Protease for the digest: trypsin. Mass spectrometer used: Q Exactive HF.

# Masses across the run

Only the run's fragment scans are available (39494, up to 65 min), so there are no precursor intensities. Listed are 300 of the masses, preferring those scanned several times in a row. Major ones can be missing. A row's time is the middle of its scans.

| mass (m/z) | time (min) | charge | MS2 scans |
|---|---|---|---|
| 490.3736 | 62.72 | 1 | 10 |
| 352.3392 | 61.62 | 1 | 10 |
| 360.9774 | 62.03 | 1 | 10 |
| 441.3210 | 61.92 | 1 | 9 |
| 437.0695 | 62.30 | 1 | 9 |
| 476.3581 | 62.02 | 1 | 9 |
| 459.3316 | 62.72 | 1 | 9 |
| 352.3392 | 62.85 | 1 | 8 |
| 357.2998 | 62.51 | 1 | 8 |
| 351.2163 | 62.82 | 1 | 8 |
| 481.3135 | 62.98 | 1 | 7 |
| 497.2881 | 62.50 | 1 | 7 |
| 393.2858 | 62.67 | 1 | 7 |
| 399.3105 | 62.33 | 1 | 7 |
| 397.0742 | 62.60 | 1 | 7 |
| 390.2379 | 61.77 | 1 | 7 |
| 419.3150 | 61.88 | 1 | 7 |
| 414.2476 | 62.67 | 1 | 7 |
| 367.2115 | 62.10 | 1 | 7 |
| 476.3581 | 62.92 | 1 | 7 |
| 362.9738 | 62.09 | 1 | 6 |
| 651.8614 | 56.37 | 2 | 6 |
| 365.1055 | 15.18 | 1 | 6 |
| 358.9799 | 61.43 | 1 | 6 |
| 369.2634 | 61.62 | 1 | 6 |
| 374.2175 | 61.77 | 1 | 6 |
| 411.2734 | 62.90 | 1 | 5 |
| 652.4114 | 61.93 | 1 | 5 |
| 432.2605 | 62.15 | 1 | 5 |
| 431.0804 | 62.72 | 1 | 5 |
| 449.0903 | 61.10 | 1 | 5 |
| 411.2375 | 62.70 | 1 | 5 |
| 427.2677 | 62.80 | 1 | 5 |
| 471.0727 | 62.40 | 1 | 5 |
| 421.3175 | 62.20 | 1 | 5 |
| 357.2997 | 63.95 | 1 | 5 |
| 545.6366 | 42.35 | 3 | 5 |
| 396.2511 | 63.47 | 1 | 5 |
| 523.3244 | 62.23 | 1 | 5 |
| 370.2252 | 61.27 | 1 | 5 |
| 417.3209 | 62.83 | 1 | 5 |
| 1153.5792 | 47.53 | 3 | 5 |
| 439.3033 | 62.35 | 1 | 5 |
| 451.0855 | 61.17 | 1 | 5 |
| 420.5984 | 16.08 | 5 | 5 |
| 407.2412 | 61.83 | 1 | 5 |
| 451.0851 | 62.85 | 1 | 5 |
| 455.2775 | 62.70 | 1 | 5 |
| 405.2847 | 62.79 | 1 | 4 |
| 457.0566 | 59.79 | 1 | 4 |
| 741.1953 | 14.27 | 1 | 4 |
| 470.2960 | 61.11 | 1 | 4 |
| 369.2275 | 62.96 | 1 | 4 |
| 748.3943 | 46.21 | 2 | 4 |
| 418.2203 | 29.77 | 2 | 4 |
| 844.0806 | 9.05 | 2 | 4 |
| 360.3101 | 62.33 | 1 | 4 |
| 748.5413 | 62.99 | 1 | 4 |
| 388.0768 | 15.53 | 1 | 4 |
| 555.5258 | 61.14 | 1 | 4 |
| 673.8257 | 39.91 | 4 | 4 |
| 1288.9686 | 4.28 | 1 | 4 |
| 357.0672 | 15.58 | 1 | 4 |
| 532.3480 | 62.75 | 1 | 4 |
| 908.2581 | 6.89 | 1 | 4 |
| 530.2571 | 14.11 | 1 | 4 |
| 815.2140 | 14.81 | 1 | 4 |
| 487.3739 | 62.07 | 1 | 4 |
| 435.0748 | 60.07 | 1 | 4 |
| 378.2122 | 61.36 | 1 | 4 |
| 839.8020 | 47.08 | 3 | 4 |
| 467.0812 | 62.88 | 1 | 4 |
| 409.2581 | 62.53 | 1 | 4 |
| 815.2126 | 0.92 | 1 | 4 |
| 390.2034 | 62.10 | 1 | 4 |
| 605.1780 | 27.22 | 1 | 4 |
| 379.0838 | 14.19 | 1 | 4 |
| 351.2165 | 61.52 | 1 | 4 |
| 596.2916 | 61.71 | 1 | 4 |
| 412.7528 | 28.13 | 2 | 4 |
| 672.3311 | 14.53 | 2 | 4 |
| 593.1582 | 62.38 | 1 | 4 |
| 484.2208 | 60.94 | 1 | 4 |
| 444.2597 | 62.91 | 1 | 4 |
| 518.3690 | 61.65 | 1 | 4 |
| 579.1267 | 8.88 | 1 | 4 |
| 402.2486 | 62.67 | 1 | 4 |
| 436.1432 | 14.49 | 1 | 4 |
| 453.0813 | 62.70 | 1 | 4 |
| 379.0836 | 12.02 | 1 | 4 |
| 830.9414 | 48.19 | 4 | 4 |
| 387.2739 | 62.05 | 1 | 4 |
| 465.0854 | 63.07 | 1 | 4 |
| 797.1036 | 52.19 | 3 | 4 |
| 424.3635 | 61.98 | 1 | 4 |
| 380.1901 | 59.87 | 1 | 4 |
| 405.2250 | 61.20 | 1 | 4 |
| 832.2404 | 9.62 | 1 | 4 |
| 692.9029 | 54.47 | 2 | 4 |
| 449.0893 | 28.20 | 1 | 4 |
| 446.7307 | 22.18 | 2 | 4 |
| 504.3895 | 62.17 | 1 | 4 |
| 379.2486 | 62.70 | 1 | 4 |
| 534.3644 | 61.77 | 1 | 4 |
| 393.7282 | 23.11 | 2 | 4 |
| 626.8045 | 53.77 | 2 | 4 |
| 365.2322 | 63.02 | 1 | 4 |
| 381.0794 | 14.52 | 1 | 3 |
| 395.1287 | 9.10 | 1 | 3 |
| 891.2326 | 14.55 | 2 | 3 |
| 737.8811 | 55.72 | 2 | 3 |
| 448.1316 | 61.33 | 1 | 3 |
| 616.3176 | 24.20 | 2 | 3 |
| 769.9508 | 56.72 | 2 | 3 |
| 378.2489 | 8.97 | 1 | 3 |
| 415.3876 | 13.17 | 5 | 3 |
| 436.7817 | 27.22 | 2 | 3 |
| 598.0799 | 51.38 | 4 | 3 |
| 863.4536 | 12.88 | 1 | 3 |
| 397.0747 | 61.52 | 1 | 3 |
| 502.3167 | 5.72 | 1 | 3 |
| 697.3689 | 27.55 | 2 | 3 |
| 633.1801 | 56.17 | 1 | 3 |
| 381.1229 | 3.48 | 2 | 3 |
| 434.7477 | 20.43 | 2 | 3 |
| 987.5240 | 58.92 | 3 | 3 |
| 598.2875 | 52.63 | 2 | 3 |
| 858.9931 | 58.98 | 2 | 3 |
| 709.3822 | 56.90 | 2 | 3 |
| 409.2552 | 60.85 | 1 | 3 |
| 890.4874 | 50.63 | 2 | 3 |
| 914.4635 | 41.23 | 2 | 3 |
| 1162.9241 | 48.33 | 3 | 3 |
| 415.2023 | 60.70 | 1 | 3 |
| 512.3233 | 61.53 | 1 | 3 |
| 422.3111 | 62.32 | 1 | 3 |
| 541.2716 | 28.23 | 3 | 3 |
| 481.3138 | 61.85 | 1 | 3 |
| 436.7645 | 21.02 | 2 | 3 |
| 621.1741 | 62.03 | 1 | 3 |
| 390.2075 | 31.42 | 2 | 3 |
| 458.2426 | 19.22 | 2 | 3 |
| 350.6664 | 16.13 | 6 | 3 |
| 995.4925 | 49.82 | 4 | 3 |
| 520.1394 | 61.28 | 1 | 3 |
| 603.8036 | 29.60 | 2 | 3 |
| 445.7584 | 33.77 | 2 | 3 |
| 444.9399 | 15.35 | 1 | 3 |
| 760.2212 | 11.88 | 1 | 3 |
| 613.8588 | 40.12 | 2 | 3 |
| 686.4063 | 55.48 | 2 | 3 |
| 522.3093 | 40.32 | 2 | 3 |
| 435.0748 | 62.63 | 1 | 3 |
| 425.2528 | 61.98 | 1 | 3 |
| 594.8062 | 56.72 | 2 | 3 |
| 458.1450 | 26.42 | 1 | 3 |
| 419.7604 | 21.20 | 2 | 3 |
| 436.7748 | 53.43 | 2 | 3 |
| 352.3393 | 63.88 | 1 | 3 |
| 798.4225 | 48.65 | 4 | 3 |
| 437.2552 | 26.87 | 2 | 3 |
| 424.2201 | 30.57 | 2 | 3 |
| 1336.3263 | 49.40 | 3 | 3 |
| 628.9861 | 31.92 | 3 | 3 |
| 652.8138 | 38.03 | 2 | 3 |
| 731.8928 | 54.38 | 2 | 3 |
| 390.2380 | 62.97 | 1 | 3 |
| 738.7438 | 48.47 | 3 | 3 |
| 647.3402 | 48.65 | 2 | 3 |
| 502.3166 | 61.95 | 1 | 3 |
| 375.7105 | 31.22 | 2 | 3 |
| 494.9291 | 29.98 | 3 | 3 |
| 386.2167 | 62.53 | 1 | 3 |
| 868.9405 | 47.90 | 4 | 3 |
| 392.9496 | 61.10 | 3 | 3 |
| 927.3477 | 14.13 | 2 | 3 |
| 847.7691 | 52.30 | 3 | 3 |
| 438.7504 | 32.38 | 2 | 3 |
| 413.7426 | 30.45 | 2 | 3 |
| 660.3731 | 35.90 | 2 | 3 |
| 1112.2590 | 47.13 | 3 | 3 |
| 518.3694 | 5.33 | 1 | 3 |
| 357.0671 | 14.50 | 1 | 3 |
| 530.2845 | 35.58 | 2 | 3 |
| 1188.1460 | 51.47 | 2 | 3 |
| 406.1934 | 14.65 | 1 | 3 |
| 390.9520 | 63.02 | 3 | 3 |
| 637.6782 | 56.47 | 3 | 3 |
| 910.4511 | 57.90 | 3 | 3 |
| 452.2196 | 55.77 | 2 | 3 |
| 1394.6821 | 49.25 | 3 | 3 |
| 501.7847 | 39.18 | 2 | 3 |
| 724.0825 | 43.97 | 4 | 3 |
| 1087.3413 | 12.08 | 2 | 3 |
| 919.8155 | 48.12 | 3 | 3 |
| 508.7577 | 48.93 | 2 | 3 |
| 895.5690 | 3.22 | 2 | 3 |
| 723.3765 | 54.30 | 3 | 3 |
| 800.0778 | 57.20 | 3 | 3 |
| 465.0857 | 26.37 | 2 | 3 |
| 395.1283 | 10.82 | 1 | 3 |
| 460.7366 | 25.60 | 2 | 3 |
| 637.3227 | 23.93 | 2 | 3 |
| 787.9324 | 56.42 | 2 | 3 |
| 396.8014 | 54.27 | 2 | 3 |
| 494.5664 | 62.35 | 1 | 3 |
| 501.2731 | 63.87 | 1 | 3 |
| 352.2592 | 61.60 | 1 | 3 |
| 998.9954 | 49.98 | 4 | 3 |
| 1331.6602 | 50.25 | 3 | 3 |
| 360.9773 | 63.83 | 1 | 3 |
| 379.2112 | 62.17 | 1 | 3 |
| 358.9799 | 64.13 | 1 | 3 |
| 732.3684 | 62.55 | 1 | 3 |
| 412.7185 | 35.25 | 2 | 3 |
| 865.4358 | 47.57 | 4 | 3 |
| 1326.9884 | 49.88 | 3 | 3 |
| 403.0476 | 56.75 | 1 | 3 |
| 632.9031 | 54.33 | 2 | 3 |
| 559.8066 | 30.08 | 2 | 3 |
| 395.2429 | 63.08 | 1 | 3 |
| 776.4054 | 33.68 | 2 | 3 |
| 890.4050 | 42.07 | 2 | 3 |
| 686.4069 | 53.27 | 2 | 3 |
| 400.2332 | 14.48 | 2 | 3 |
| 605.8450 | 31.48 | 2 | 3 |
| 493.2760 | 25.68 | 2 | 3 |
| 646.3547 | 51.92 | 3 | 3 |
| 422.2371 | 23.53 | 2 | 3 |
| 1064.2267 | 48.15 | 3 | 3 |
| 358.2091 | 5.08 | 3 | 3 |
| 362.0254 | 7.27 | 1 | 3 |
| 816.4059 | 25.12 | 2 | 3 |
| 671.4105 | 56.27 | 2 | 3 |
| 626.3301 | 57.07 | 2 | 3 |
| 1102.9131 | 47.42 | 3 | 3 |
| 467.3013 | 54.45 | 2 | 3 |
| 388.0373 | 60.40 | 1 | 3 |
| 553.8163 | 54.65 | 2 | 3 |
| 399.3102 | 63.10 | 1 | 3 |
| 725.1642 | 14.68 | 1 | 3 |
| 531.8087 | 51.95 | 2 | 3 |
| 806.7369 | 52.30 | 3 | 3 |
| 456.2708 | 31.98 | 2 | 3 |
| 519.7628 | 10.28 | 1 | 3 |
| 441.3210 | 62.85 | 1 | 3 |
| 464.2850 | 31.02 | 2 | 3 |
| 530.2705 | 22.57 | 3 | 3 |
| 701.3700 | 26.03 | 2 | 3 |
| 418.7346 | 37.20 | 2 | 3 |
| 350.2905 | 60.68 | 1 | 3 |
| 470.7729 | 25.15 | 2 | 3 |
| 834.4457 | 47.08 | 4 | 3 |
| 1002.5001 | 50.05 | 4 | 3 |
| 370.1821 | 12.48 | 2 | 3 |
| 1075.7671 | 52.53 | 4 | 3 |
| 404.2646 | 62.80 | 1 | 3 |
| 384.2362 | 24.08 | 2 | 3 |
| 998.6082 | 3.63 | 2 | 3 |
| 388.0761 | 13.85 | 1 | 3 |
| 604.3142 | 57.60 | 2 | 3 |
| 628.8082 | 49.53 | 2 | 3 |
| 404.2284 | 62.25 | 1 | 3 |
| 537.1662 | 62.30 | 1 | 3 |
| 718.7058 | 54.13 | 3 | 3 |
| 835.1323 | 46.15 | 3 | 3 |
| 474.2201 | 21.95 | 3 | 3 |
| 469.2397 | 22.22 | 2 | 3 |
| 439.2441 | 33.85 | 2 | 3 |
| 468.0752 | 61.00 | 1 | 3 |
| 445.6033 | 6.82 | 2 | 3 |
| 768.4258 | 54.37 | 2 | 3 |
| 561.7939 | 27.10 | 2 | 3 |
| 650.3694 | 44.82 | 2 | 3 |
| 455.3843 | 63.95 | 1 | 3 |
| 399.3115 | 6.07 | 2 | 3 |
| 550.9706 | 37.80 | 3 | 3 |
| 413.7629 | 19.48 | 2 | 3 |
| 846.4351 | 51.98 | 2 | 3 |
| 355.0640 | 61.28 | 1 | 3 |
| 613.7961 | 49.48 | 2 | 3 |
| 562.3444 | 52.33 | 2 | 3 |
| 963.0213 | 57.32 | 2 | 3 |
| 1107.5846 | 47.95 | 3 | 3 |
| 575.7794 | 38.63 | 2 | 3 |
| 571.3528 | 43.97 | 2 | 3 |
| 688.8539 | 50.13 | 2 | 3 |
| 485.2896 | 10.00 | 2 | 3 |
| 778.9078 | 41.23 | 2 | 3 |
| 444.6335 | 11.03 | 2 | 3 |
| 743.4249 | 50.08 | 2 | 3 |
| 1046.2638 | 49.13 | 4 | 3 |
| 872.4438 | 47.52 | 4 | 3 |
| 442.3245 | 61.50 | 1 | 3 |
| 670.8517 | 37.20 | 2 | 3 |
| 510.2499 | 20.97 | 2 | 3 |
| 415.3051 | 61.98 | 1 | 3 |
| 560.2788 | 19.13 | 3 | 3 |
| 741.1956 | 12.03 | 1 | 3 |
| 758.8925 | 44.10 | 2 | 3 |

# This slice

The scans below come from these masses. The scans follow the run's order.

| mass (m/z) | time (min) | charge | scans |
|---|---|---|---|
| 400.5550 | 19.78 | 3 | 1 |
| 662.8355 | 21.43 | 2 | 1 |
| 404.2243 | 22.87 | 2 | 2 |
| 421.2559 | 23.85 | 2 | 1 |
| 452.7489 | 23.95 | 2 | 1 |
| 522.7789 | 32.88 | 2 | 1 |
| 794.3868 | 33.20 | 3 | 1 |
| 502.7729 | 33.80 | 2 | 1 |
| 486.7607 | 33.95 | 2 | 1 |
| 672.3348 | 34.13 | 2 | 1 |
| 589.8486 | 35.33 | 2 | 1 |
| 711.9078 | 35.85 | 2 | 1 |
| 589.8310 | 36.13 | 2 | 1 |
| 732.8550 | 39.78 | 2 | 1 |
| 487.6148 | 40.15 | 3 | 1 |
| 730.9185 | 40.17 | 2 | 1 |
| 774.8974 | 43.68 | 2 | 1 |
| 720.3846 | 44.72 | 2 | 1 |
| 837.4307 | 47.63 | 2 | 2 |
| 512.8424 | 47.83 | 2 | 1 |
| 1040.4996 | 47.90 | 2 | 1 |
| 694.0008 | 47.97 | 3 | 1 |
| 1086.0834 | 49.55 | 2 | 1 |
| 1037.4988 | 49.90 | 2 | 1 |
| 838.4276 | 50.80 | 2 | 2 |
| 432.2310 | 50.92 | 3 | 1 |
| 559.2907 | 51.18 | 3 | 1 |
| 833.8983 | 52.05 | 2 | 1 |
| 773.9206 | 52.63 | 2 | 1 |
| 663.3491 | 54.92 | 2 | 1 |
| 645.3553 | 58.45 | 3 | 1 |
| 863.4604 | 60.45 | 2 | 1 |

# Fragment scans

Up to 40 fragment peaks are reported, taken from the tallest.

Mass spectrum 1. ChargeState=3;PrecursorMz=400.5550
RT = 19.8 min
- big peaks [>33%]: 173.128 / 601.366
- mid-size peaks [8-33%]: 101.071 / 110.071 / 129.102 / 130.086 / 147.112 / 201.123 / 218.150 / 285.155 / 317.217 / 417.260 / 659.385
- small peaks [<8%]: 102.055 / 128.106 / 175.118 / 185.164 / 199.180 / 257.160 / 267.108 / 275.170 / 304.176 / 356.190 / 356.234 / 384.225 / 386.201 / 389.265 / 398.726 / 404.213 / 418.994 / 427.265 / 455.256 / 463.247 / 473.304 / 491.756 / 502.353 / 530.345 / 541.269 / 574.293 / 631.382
What each peak is: 147.11 y1 +K | 218.15 y2 +A | 275.17 y3 +G | 404.21 y4 +E | 541.27 y5 +H | 304.18 b2 +RF | 417.26 b3 +I | 530.35 b4 +I | 659.39 b5 +E | 398.73 b6++ +H | 463.25 b7++ +E | 491.76 b8++ +G | 129.10 y1-H2O | 130.09 y1-NH3 | 201.12 y2-NH3 | 386.20 y4-H2O | 257.16 b4-NH3++ | 389.27 a3 | 102.06 imm. E | 110.07 imm. H
Ranking:
- RFIIEHEGAK	99%

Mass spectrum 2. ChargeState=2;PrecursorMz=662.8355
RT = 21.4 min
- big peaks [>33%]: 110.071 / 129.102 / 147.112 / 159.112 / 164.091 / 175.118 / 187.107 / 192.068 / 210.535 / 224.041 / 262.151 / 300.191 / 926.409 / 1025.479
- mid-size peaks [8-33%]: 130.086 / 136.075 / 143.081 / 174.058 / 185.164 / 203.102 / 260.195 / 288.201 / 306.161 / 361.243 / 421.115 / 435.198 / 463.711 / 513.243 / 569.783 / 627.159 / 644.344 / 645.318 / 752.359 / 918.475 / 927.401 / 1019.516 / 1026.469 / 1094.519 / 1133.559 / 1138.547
What each peak is: 175.12 y1 +R | 752.36 y6 | 926.41 y7 +C[+71.0371] | 463.71 y7++ | 1025.48 y8 +V | 513.24 y8++ | 569.78 y9++ +I | 187.11 b2 +SV | 300.19 b3 +I | 159.11 a2 | 136.08 imm. Y
Ranking:
- SVIVC[+71.0371]NGYKDR	90%

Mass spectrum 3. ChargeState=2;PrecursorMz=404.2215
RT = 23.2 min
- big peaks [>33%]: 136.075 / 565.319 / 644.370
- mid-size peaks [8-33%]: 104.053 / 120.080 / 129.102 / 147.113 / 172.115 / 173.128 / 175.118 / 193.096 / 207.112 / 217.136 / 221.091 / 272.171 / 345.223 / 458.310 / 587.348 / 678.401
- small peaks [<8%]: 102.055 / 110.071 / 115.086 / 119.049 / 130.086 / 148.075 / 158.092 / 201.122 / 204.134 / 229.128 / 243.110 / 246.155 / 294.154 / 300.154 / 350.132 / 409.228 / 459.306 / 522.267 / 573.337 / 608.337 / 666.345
What each peak is: 175.12 y1 +R | 246.16 y2 +A | 345.22 y3 +V | 458.31 y4 +I | 587.35 y5 +E | 644.37 y6 +G | 221.09 b2 +YG | 350.13 b3 +E | 158.09 y1-NH3 | 229.13 y2-NH3 | 193.10 a2 | 300.15 GEI internal | 102.06 imm. E | 136.08 imm. Y
Ranking:
- YGEIVAR	99%

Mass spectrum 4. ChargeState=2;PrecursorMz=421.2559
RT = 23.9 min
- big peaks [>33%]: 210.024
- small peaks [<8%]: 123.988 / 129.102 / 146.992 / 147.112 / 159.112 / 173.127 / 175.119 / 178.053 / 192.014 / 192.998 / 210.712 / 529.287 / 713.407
What each peak is: 175.12 y1 +R | 529.29 y4 +PAW | 713.41 y6 +AL
Ranking:
- KALPAWR	90%

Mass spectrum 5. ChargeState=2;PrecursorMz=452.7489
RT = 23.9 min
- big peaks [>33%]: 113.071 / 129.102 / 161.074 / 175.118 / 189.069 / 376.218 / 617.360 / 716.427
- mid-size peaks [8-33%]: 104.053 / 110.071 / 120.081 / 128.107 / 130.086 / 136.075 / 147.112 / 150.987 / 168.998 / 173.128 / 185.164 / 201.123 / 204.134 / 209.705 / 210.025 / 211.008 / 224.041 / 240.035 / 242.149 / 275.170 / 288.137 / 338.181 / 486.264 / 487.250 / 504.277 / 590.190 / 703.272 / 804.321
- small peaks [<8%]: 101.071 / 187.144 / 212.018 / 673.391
What each peak is: 147.11 y1 +K | 204.13 y2 +G | 275.17 y3 +A | 376.22 y4 +T | 504.28 y5 +Q | 617.36 y6 +L | 716.43 y7 +V | 189.07 b2 +GM | 288.14 b3 +V | 129.10 y1-H2O | 130.09 y1-NH3 | 486.26 y5-H2O | 487.25 y5-NH3 | 161.07 a2 | 242.15 LQ internal | 101.07 imm. Q | 104.05 imm. M
Ranking:
- GMVLQTAGK	99%

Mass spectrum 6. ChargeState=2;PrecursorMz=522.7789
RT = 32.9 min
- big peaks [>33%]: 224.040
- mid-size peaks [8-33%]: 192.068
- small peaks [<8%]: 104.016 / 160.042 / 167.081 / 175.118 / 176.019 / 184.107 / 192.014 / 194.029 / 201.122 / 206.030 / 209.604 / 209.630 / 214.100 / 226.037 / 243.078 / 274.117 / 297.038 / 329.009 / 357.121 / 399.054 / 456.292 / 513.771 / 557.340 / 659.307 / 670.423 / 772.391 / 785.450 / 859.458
What each peak is: 175.12 y1 +R | 456.29 y4 +PAI | 557.34 y5 +T | 670.42 y6 +I | 785.45 y7 +D | 243.08 b2-NH3 | 357.12 b3-H2O | 513.77 prec-H2O++
Ranking:
- QMDITPAIR	90%

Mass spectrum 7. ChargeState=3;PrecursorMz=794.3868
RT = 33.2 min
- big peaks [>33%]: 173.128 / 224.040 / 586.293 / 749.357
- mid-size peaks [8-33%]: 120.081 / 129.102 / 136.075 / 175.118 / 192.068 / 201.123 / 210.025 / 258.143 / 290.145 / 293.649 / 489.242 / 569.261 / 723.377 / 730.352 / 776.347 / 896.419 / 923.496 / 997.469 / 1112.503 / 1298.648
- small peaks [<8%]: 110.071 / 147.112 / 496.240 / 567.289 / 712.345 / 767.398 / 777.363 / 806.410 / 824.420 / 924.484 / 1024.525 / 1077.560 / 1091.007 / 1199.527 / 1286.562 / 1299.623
What each peak is: 175.12 y1 +R | 489.24 y4 +GQE | 586.29 y5 +P | 293.65 y5++ | 749.36 y6 +Y | 896.42 y7 +F | 997.47 y8 +T | 1112.50 y9 +D | 1199.53 y10 +S | 1286.56 y11 +S | 767.40 b8 | 824.42 b9 +G | 923.50 b10 +V | 1024.53 b11 +T | 569.26 y5-NH3 | 806.41 b9-H2O | 1077.56 b12-H2O | 173.13 VT-CO internal | 201.12 VT internal | 258.14 GVT internal | 110.07 imm. H | 120.08 imm. F | 136.08 imm. Y
Ranking:
- SVGATTHIGVTASSDTFYPGQER	99%

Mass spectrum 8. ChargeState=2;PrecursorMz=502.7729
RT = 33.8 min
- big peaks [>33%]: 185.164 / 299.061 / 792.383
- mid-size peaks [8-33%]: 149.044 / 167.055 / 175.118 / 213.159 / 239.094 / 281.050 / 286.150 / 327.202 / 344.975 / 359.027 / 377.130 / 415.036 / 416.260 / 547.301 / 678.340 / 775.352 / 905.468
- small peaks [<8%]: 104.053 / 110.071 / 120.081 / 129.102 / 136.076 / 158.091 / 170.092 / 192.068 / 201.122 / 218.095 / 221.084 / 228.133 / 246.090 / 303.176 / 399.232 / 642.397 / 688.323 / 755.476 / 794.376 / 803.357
What each peak is: 175.12 y1 +R | 303.18 y2 +Q | 416.26 y3 +I | 547.30 y4 +M | 678.34 y5 +M | 792.38 y6 +N | 905.47 y7 +I | 213.16 b2 +VI | 327.20 b3 +N | 158.09 y1-NH3 | 286.15 y2-NH3 | 399.23 y3-NH3 | 775.35 y6-NH3 | 185.16 a2 | 218.10 NM-CO internal | 228.13 IN internal | 246.09 NM internal | 377.13 NMM internal | 104.05 imm. M
Ranking:
- VINMMIQR	99%

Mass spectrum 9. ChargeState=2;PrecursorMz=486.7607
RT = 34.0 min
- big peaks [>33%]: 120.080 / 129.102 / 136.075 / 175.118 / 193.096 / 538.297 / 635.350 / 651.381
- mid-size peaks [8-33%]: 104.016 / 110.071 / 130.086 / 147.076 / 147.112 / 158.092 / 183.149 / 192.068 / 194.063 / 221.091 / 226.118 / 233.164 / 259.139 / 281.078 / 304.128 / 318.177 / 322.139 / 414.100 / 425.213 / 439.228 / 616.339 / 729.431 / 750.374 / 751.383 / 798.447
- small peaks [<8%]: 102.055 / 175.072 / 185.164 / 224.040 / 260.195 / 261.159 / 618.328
What each peak is: 175.12 y1 +R | 439.23 y3 +YT | 538.30 y4 +V | 651.38 y5 +I | 798.45 y6 +F | 175.07 b2 +SS | 322.14 b3 +F | 158.09 y1-NH3 | 259.14 y2-NH3 | 304.13 b3-H2O | 147.08 a2 | 233.16 FI-CO internal | 261.16 FI internal | 120.08 imm. F | 136.08 imm. Y
Ranking:
- SSFIVYTR	99%

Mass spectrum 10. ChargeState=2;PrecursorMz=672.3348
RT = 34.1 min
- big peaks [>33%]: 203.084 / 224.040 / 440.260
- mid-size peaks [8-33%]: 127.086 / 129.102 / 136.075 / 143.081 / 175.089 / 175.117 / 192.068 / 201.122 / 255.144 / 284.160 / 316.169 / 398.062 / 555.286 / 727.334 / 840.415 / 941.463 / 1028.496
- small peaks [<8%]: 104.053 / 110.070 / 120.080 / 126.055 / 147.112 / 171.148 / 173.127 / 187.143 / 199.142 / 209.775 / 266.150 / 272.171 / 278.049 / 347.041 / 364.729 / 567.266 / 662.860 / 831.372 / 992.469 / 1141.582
What each peak is: 175.12 y1 +R | 272.17 y2 +P | 440.26 y4 +PA | 555.29 y5 +D | 727.33 y7 +GD | 840.42 y8 +L | 941.46 y9 +T | 1028.50 y10 +S | 1141.58 y11 +L | 203.08 b2 +AM | 316.17 b3 +L | 255.14 y2-NH3 | 175.09 a2 | 173.13 LS-CO internal | 201.12 LS internal | 266.15 PAP internal | 104.05 imm. M
Ranking:
- AMLSTLGDDPAPR	99%

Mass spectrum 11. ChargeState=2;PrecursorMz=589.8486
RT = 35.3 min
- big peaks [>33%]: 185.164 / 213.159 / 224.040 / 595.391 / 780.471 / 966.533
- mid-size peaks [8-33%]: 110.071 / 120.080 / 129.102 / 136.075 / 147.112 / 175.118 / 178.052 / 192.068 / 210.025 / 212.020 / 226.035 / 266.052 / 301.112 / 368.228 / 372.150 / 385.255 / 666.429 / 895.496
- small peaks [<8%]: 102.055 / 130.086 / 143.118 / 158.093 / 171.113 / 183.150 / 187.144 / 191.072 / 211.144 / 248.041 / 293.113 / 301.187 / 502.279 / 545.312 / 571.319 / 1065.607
What each peak is: 175.12 y1 +R | 385.26 y3 +PI | 595.39 y5 +PL | 666.43 y6 +A | 780.47 y7 +N | 895.50 y8 +D | 966.53 y9 +A | 1065.61 y10 +V | 213.16 b2 +LV | 158.09 y1-NH3 | 368.23 y3-NH3 | 185.16 a2 | 143.12 VA-CO internal | 171.11 VA internal | 183.15 PL-CO internal | 211.14 PL internal | 301.11 ADN internal | 372.15 ADNA internal
Ranking:
- LVADNAPLPIR	99%

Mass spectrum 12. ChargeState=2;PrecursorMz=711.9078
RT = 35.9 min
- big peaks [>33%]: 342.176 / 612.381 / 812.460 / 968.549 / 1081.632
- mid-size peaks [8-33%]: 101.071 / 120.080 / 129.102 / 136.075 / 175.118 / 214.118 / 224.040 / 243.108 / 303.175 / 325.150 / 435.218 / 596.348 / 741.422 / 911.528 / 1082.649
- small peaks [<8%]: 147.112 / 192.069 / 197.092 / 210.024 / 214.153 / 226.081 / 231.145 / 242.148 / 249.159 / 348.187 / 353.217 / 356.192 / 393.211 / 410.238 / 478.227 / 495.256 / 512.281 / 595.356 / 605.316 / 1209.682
What each peak is: 175.12 y1 +R | 303.18 y2 +Q | 612.38 y5 +PLV | 741.42 y6 +E | 812.46 y7 +A | 911.53 y8 +V | 968.55 y9 +G | 1081.63 y10 +L | 1209.68 y11 +Q | 214.12 b2 +VN | 342.18 b3 +Q | 512.28 b5 +LG | 595.36 y5-NH3 | 596.35 y11-H2O++ | 197.09 b2-NH3 | 325.15 b3-NH3 | 495.26 b5-NH3 | 214.15 QL-CO internal | 242.15 QL internal | 243.11 NQ internal | 356.19 NQL internal | 101.07 imm. Q
Ranking:
- VNQLGVAEPLVQR	99%

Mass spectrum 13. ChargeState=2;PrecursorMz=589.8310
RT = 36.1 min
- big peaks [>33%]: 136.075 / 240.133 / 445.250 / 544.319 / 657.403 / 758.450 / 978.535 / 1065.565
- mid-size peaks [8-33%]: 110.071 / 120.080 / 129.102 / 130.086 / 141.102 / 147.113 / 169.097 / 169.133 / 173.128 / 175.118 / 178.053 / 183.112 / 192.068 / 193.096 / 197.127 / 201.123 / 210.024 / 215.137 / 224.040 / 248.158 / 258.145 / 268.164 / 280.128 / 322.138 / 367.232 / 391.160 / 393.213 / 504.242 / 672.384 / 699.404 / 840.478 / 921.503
What each peak is: 175.12 y1 +R | 445.25 y4 +GNV | 544.32 y5 +V | 657.40 y6 +L | 758.45 y7 +T | 978.54 y9 +GY | 1065.57 y10 +S | 201.12 b2 +LS | 258.15 b3 +G | 183.11 b2-H2O | 240.13 b3-H2O | 504.24 b5-H2O | 173.13 a2 | 197.13 TL-H2O internal | 215.14 TL internal | 322.14 GYT internal | 136.08 imm. Y
Ranking:
- LSGYTLVGNVR	99%

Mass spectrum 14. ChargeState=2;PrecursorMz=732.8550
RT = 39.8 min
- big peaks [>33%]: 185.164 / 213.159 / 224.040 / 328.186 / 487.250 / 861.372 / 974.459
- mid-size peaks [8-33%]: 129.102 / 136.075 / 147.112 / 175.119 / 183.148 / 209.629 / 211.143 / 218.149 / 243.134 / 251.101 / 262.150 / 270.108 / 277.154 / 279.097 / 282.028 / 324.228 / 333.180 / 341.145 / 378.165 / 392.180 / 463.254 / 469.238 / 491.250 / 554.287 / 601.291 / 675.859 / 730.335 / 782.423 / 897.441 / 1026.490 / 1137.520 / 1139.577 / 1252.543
What each peak is: 147.11 y1 +K | 218.15 y2 +A | 333.18 y3 +D | 487.25 y5 +PG | 601.29 y6 +N | 730.34 y7 +E | 861.37 y8 +M | 974.46 y9 +L | 1137.52 y10 +Y | 1252.54 y11 +D | 213.16 b2 +LV | 328.19 b3 +D | 491.25 b4 +Y | 129.10 y1-H2O | 469.24 y5-H2O | 185.16 a2 | 463.25 a4 | 251.10 DY-CO internal | 270.11 PGD internal | 277.15 YL internal | 279.10 DY internal | 341.15 ENP internal | 378.17 VDY internal | 392.18 DYL internal | 136.08 imm. Y
Ranking:
- LVDYLMENPGDAK	99%

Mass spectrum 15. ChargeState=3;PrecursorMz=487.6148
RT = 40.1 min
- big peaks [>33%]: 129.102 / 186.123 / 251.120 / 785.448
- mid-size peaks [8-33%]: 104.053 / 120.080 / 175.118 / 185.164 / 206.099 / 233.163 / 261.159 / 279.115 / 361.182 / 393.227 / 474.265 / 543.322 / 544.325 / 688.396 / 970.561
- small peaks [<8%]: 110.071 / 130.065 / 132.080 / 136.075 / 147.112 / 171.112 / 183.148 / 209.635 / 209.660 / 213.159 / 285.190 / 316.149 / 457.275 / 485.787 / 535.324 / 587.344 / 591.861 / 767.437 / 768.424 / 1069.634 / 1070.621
What each peak is: 175.12 y1 +R | 361.18 y3 +GE | 474.27 y4 +L | 587.34 y5 +I | 688.40 y6 +T | 785.45 y7 +P | 393.23 y7++ | 457.28 y8++ +K | 970.56 y9 +G | 485.79 y9++ | 1069.63 y10 +V | 535.32 y10++ | 591.86 y11++ +I | 279.12 b2 +MF | 767.44 y7-H2O | 768.42 y7-NH3 | 251.12 a2 | 171.11 LG internal | 185.16 IV-CO internal | 186.12 GK internal | 213.16 IV internal | 233.16 FI-CO internal | 261.16 FI internal | 285.19 VGK internal | 104.05 imm. M | 120.08 imm. F
Ranking:
- MFIVGKPTILGER	99%

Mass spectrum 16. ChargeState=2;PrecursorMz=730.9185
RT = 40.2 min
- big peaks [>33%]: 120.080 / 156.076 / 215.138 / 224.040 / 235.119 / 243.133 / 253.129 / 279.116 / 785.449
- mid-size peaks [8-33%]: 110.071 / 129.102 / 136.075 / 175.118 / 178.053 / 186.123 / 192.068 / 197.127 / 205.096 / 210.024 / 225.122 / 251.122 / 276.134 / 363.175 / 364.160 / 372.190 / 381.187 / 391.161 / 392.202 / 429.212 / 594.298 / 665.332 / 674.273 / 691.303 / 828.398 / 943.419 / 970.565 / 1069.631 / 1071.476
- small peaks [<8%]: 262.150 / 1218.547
The same neutral mass as scan 15, at another charge and at about the same time. Shared peaks include scan 15's b2, y1, y7, y9 and y10.
What each peak is: 175.12 y1 +R | 785.45 y7 | 970.57 y9 +GK | 1069.63 y10 +V | 279.12 b2 +MF | 392.20 b3 +I | 251.12 a2 | 120.08 imm. F
Ranking:
- MFIVGKPTILGER	90%

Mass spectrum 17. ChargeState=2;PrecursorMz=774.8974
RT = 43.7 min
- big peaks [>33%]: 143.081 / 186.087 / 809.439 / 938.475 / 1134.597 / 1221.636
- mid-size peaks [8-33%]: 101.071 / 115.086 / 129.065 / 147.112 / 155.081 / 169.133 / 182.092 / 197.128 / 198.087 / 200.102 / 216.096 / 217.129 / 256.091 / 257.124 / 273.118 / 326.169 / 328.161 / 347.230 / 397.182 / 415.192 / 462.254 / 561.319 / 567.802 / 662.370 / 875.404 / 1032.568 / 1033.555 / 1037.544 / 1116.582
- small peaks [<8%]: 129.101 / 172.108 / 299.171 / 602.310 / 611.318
What each peak is: 147.11 y1 +K | 347.23 y3 +SL | 462.25 y4 +D | 561.32 y5 +V | 662.37 y6 +T | 809.44 y7 +F | 938.48 y8 +E | 1037.54 y9 +V | 1134.60 y10 +P | 567.80 y10++ | 1221.64 y11 +S | 143.08 b2 +AA | 200.10 b3 +G | 328.16 b4 +Q | 415.19 b5 +S | 611.32 b7 +PV | 129.10 y1-H2O | 1116.58 y10-H2O | 602.31 y11-H2O++ | 182.09 b3-H2O | 397.18 b5-H2O | 115.09 a2 | 172.11 a3 | 129.07 AG internal | 169.13 PV-CO internal | 186.09 GQ internal | 197.13 PV internal | 198.09 QS-H2O internal | 216.10 QS internal | 257.12 AGQ internal | 273.12 GQS internal | 326.17 PVE internal | 101.07 imm. Q
Ranking:
- AAGQSPVEFTVDSLK	99%

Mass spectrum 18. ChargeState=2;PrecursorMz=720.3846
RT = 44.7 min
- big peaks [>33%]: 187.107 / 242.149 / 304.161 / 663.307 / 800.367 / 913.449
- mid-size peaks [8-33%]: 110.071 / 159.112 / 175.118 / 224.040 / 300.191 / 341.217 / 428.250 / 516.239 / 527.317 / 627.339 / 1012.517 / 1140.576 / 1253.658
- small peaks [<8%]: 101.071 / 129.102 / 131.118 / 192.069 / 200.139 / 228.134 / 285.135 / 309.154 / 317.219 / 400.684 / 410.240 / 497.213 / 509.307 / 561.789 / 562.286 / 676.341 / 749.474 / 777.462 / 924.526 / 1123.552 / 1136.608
What each peak is: 175.12 y1 +R | 304.16 y2 +E | 516.24 y4 +PD | 663.31 y5 +F | 800.37 y6 +H | 400.68 y6++ | 913.45 y7 +L | 1012.52 y8 +V | 1140.58 y9 +Q | 1253.66 y10 +L | 627.34 y10++ | 187.11 b2 +SV | 300.19 b3 +L | 428.25 b4 +Q | 527.32 b5 +V | 777.46 b7 +LH | 924.53 b8 +F | 1136.61 b10 +PD | 1123.55 y9-NH3 | 561.79 y9-H2O++ | 410.24 b4-H2O | 509.31 b5-H2O | 159.11 a2 | 200.14 QV-CO internal | 228.13 QV internal | 242.15 LQ internal | 285.14 HF internal | 341.22 VLQ internal | 497.21 HFPD internal | 101.07 imm. Q | 110.07 imm. H | 562.29 y9-H2O++ isotope
Ranking:
- SVLQVLHFPDER	99%

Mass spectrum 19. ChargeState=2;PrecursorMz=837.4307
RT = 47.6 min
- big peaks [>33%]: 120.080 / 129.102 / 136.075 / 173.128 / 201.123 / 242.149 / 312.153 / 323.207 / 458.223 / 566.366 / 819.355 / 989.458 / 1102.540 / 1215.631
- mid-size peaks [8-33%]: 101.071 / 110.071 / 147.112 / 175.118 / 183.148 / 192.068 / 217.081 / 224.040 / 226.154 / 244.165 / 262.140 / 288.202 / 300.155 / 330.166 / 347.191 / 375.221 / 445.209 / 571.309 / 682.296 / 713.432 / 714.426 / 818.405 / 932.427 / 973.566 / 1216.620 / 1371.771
What each peak is: 175.12 y1 +R | 682.30 y5 | 819.36 y6 +H | 932.43 y7 +I | 989.46 y8 +G | 1102.54 y9 +L | 1215.63 y10 +I | 217.08 b2 +DT | 330.17 b3 +L | 458.22 b4 +Q | 571.31 b5 +I | 312.15 b3-H2O | 242.15 LQ internal | 101.07 imm. Q | 110.07 imm. H | 120.08 imm. F
Ranking:
- DTLQILGIHC[+71.0371]FGER selected as M+1	90%

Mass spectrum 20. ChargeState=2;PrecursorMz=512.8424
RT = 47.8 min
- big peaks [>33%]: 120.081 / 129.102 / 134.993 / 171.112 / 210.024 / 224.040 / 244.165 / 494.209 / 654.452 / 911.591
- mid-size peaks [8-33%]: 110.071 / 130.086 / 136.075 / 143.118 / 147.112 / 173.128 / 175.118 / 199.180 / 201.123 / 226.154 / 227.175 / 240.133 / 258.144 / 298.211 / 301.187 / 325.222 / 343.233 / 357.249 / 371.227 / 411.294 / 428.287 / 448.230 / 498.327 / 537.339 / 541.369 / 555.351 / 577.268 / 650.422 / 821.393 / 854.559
What each peak is: 147.11 y1 +K | 244.17 y2 +P | 357.25 y3 +L | 428.29 y4 +A | 541.37 y5 +I | 654.45 y6 +L | 854.56 y8 +SL | 911.59 y9 +G | 171.11 b2 +LG | 258.14 b3 +S | 371.23 b4 +L | 129.10 y1-H2O | 130.09 y1-NH3 | 226.15 y2-H2O | 240.13 b3-H2O | 650.42 b7-H2O | 143.12 a2 | 343.23 a4 | 173.13 SL-CO internal | 199.18 LL-CO internal | 201.12 SL internal | 227.18 LL internal | 298.21 LIA internal | 411.29 LLIA internal
Ranking:
- LGSLLIALPK	50%
- IGSLLIALPK	50%
The I/L forms fit the peaks equally well.

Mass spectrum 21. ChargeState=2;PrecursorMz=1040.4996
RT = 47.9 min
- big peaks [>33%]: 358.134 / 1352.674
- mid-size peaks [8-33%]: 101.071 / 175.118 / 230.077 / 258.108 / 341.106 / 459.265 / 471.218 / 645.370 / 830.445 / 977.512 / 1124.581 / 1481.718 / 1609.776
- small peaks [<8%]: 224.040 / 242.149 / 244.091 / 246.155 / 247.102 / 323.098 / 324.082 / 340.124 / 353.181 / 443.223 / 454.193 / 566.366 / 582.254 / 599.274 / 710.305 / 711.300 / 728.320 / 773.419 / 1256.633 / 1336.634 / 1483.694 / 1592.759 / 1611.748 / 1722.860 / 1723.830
What each peak is: 175.12 y1 +R | 246.16 y2 +A | 459.27 y4 +NV | 645.37 y6 +SV | 773.42 y7 +Q | 830.45 y8 +G | 977.51 y9 +F | 1124.58 y10 +F | 1352.67 y12 +PM | 1481.72 y13 +E | 1609.78 y14 +Q | 1722.86 y15 +L | 230.08 b2 +ND | 358.13 b3 +Q | 471.22 b4 +L | 599.27 b5 +Q | 728.32 b6 +E | 1592.76 y14-NH3 | 340.12 b3-H2O | 341.11 b3-NH3 | 454.19 b4-NH3 | 582.25 b5-NH3 | 710.31 b6-H2O | 443.22 a4 | 242.15 QL internal | 244.09 DQ internal | 258.11 QE internal | 101.07 imm. Q
Ranking:
- NDQLQEPMFFGQSVNVAR	99%

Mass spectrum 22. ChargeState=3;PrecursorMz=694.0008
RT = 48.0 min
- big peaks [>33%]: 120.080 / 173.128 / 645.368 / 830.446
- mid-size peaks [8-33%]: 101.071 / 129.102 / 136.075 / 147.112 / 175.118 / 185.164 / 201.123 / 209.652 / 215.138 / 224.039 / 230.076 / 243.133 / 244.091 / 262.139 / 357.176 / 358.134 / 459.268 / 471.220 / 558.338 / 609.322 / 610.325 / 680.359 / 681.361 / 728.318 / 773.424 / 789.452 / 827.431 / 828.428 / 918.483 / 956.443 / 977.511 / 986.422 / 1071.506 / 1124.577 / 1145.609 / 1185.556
Same neutral mass as scan 21, at another charge and at about the same time. Shared peaks include that scan's b6, y1, y4, y6, y7, y8, y9 and y10.
What each peak is: 175.12 y1 +R | 459.27 y4 +NVA | 558.34 y5 +V | 645.37 y6 +S | 773.42 y7 +Q | 830.45 y8 +G | 977.51 y9 +F | 1124.58 y10 +F | 230.08 b2 +ND | 358.13 b3 +Q | 471.22 b4 +L | 728.32 b6 +QE | 244.09 DQ internal | 357.18 DQL internal | 101.07 imm. Q | 120.08 imm. F
Ranking:
- NDQLQEPMFFGQSVNVAR	99%

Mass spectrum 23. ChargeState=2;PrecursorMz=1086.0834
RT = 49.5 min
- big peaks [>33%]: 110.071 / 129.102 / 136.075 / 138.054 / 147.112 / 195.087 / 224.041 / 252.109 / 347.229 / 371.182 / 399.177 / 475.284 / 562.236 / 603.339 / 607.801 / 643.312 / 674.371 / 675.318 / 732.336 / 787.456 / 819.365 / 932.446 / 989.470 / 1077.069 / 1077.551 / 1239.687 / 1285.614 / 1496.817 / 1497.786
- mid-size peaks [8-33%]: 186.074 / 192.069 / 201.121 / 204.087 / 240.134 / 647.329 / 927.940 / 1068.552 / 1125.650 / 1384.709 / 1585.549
What each peak is: 147.11 y1 +K | 347.23 y3 +SI | 475.28 y4 +Q | 603.34 y5 +Q | 674.37 y6 +A | 787.46 y7 +L | 1125.65 y11 | 1239.69 y13 +GG | 1496.82 y16 +GSI | 195.09 b2 +HG | 252.11 b3 +G | 399.18 b4 +F | 562.24 b5 +Y | 675.32 b6 +L | 732.34 b7 +G | 819.37 b8 +S | 932.45 b9 +I | 989.47 b10 +G | 607.80 b13++ +GPA | 1285.61 b14 +A | 643.31 b14++ | 1384.71 b15 +V | 1497.79 b16 +L | 129.10 y1-H2O | 1077.07 prec-H2O++ | 1077.55 prec-NH3++ | 201.12 SI internal | 110.07 imm. H | 136.08 imm. Y
Ranking:
- HGGFYLGSIGGPAAVLAQQSIK	99%

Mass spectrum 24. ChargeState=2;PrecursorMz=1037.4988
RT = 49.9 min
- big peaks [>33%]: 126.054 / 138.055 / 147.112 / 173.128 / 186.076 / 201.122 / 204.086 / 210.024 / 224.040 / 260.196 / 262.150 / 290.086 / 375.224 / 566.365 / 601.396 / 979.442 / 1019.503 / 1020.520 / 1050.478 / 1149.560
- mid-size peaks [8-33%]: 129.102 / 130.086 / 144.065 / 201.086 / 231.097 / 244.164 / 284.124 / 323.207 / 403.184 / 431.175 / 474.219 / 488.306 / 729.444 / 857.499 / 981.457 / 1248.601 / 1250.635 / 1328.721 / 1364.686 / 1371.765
What each peak is: 262.15 y2 +SR | 979.44 y8 | 1050.48 y9 +A | 1149.56 y10 +V | 1248.60 y11 +V
Ranking:
- LPEGDWQVVAPFTQEDSR	90%

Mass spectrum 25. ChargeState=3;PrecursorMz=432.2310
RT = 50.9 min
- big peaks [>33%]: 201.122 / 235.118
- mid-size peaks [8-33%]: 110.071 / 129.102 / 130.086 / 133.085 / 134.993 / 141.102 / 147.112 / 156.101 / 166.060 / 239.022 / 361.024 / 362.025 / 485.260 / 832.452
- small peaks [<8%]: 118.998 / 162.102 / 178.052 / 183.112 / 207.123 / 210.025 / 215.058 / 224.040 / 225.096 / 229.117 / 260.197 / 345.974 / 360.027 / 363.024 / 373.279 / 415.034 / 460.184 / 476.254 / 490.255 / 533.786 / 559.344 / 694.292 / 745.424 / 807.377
What each peak is: 147.11 y1 +K | 260.20 y2 +L | 373.28 y3 +L | 559.34 y5 +AD | 745.42 y6 +W | 832.45 y7 +S | 485.26 y8++ +H | 533.79 y9++ +P | 229.12 b2 +DI | 807.38 b7 | 129.10 y1-H2O | 130.09 y1-NH3 | 476.25 y8-H2O++ | 201.12 a2 | 207.12 PH-CO internal | 225.10 HS internal | 235.12 PH internal | 460.18 SWAD internal | 694.29 PHSWAD internal | 110.07 imm. H
Ranking:
- DIPHSWADLLK	99%

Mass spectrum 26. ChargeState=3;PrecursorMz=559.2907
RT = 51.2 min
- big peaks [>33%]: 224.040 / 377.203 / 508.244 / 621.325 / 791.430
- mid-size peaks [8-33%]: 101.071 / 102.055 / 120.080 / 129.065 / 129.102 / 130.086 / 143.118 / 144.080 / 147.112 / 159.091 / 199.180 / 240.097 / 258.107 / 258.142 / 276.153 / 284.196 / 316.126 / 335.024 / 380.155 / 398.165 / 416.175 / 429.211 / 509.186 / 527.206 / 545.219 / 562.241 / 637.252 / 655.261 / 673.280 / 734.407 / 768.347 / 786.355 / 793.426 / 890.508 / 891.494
What each peak is: 147.11 y1 +K | 276.15 y2 +E | 377.20 y3 +T | 508.24 y4 +M | 621.33 y5 +I | 734.41 y6 +L | 791.43 y7 +G | 890.51 y8 +V | 258.11 b2 +EQ | 416.18 b4 +GT | 545.22 b5 +E | 673.28 b6 +Q | 786.36 b7 +L | 129.10 y1-H2O | 130.09 y1-NH3 | 258.14 y2-H2O | 240.10 b2-H2O | 398.17 b4-H2O | 527.21 b5-H2O | 655.26 b6-H2O | 768.35 b7-H2O | 102.06 a1 | 284.20 GLI internal | 101.07 imm. Q
Ranking:
- EQGTEQLVGLIMTEK	99%

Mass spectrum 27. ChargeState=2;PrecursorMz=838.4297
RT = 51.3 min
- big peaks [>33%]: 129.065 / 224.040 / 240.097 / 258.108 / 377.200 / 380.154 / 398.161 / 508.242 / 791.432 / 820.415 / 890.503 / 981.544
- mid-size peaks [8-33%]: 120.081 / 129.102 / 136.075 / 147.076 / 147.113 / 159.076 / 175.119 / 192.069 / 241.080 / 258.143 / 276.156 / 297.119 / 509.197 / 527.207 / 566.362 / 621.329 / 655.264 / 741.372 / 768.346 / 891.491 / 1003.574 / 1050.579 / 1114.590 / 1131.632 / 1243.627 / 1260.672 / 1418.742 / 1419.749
Same neutral mass as scan 26, at another charge and at about the same time. Recurring here: that scan's b2, y1, y2, y3, y4, y5, y7 and y8.
What each peak is: 147.11 y1 +K | 276.16 y2 +E | 377.20 y3 +T | 508.24 y4 +M | 621.33 y5 +I | 791.43 y7 +GL | 890.50 y8 +V | 1003.57 y9 +L | 1131.63 y10 +Q | 1260.67 y11 +E | 1418.74 y13 +GT | 258.11 b2 +EQ | 129.10 y1-H2O | 258.14 y2-H2O | 240.10 b2-H2O | 241.08 b2-NH3 | 297.12 b3-H2O | 398.16 b4-H2O | 527.21 b5-H2O | 655.26 b6-H2O | 768.35 b7-H2O | 159.08 GT internal | 1419.75 y13 isotope
Ranking:
- EQGTEQLVGLIMTEK	99%

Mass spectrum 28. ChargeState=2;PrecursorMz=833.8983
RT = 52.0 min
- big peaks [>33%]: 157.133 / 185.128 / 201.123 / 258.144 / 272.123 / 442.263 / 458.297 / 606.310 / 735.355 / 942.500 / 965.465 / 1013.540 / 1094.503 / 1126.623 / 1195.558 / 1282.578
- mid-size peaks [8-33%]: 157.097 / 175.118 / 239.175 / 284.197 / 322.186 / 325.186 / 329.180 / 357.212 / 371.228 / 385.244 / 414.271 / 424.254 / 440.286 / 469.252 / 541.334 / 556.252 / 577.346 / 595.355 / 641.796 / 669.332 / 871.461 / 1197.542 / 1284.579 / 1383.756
What each peak is: 175.12 y1 +R | 322.19 y2 +F | 469.25 y3 +F | 606.31 y4 +H | 735.36 y5 +E | 965.47 y7 +MV | 1094.50 y8 +E | 1195.56 y9 +T | 1282.58 y10 +S | 641.80 y10++ | 157.10 b2 +VG | 272.12 b3 +D
Ranking:
- VGDLSTEMVEHFFR	99%
Further peaks fit a co-eluting peptide: ALVTGVLAAFEHPTLK (2+, m/z 833.98): 185.13 b2 | 284.20 b3 | 385.24 b4 | 442.26 b5 | 458.30 y4 | 541.33 b6 | 595.36 y5 | 871.46 y7 | 942.50 y8 | 1013.54 y9 | 1126.62 y10 | 1383.76 y13

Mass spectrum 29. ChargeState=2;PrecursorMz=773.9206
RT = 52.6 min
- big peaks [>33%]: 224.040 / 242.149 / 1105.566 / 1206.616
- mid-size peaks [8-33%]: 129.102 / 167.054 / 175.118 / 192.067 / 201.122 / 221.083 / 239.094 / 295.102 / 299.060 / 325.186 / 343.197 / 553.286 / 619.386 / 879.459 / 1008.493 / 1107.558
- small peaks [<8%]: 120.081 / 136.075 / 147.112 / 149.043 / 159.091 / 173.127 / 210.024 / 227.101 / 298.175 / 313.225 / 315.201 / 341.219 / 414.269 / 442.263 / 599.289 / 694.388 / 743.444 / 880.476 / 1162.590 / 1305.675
What each peak is: 175.12 y1 +R | 619.39 y5 | 879.46 y7 +ME | 1008.49 y8 +E | 1105.57 y9 +P | 553.29 y9++ | 1206.62 y10 +T | 1305.68 y11 +V | 242.15 b3 +AGI | 341.22 b4 +V | 442.26 b5 +T | 414.27 a5 | 173.13 VT-CO internal | 201.12 VT internal | 227.10 PE internal | 298.18 VTP internal | 120.08 imm. F
Ranking:
- AGIVTPEMEFIAIR	90%

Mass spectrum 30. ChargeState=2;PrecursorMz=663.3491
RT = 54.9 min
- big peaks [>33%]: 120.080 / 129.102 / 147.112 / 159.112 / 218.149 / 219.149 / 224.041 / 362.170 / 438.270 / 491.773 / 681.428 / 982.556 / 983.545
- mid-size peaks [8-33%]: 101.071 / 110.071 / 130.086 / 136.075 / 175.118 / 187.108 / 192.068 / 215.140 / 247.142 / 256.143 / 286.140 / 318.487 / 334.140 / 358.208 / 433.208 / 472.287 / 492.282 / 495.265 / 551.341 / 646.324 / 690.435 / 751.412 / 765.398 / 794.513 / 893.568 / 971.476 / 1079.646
What each peak is: nothing assigned
Ranking: no confident match

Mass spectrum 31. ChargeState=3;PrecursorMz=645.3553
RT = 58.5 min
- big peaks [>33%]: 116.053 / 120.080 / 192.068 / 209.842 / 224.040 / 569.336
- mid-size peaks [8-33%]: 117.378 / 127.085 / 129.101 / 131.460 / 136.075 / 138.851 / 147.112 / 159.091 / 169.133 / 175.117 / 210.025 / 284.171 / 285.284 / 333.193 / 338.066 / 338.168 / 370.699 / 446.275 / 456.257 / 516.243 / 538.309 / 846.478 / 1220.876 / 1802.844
What each peak is: nothing assigned
Ranking: no confident match

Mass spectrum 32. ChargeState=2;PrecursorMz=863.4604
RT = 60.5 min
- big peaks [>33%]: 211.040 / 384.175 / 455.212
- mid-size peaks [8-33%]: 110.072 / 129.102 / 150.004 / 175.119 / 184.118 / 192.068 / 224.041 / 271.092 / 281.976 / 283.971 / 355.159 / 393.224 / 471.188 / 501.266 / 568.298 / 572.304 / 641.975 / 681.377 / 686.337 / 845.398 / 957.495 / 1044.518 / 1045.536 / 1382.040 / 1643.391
What each peak is: nothing assigned
Ranking: unassigned

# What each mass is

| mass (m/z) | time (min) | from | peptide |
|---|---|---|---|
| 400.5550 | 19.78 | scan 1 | RFIIEHEGAK |
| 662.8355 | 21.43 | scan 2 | SVIVC[+71.0371]NGYKDR |
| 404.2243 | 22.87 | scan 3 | YGEIVAR |
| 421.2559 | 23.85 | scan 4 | KALPAWR |
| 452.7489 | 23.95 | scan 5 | GMVLQTAGK |
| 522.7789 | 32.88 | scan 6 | QMDITPAIR |
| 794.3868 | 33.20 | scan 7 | SVGATTHIGVTASSDTFYPGQER |
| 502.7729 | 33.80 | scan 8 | VINMMIQR |
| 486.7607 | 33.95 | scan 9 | SSFIVYTR |
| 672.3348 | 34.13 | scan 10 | AMLSTLGDDPAPR |
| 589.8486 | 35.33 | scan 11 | LVADNAPLPIR |
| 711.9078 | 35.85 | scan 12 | VNQLGVAEPLVQR |
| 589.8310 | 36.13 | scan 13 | LSGYTLVGNVR |
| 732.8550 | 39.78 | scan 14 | LVDYLMENPGDAK |
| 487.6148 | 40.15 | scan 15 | MFIVGKPTILGER |
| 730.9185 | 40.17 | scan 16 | MFIVGKPTILGER |
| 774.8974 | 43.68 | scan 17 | AAGQSPVEFTVDSLK |
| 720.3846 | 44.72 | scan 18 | SVLQVLHFPDER |
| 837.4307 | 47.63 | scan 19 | DTLQILGIHC[+71.0371]FGER selected as M+1 |
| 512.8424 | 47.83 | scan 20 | LGSLLIALPK (I or L uncertain) |
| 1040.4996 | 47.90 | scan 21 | NDQLQEPMFFGQSVNVAR |
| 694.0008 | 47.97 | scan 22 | NDQLQEPMFFGQSVNVAR |
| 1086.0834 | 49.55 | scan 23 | HGGFYLGSIGGPAAVLAQQSIK |
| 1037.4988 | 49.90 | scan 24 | LPEGDWQVVAPFTQEDSR |
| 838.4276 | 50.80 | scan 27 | EQGTEQLVGLIMTEK |
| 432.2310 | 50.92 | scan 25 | DIPHSWADLLK |
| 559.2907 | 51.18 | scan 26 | EQGTEQLVGLIMTEK |
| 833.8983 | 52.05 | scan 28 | VGDLSTEMVEHFFR |
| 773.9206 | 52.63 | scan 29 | AGIVTPEMEFIAIR |
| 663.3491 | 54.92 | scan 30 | unlabelled |
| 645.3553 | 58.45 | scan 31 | unlabelled |
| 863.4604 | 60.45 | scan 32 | unlabelled |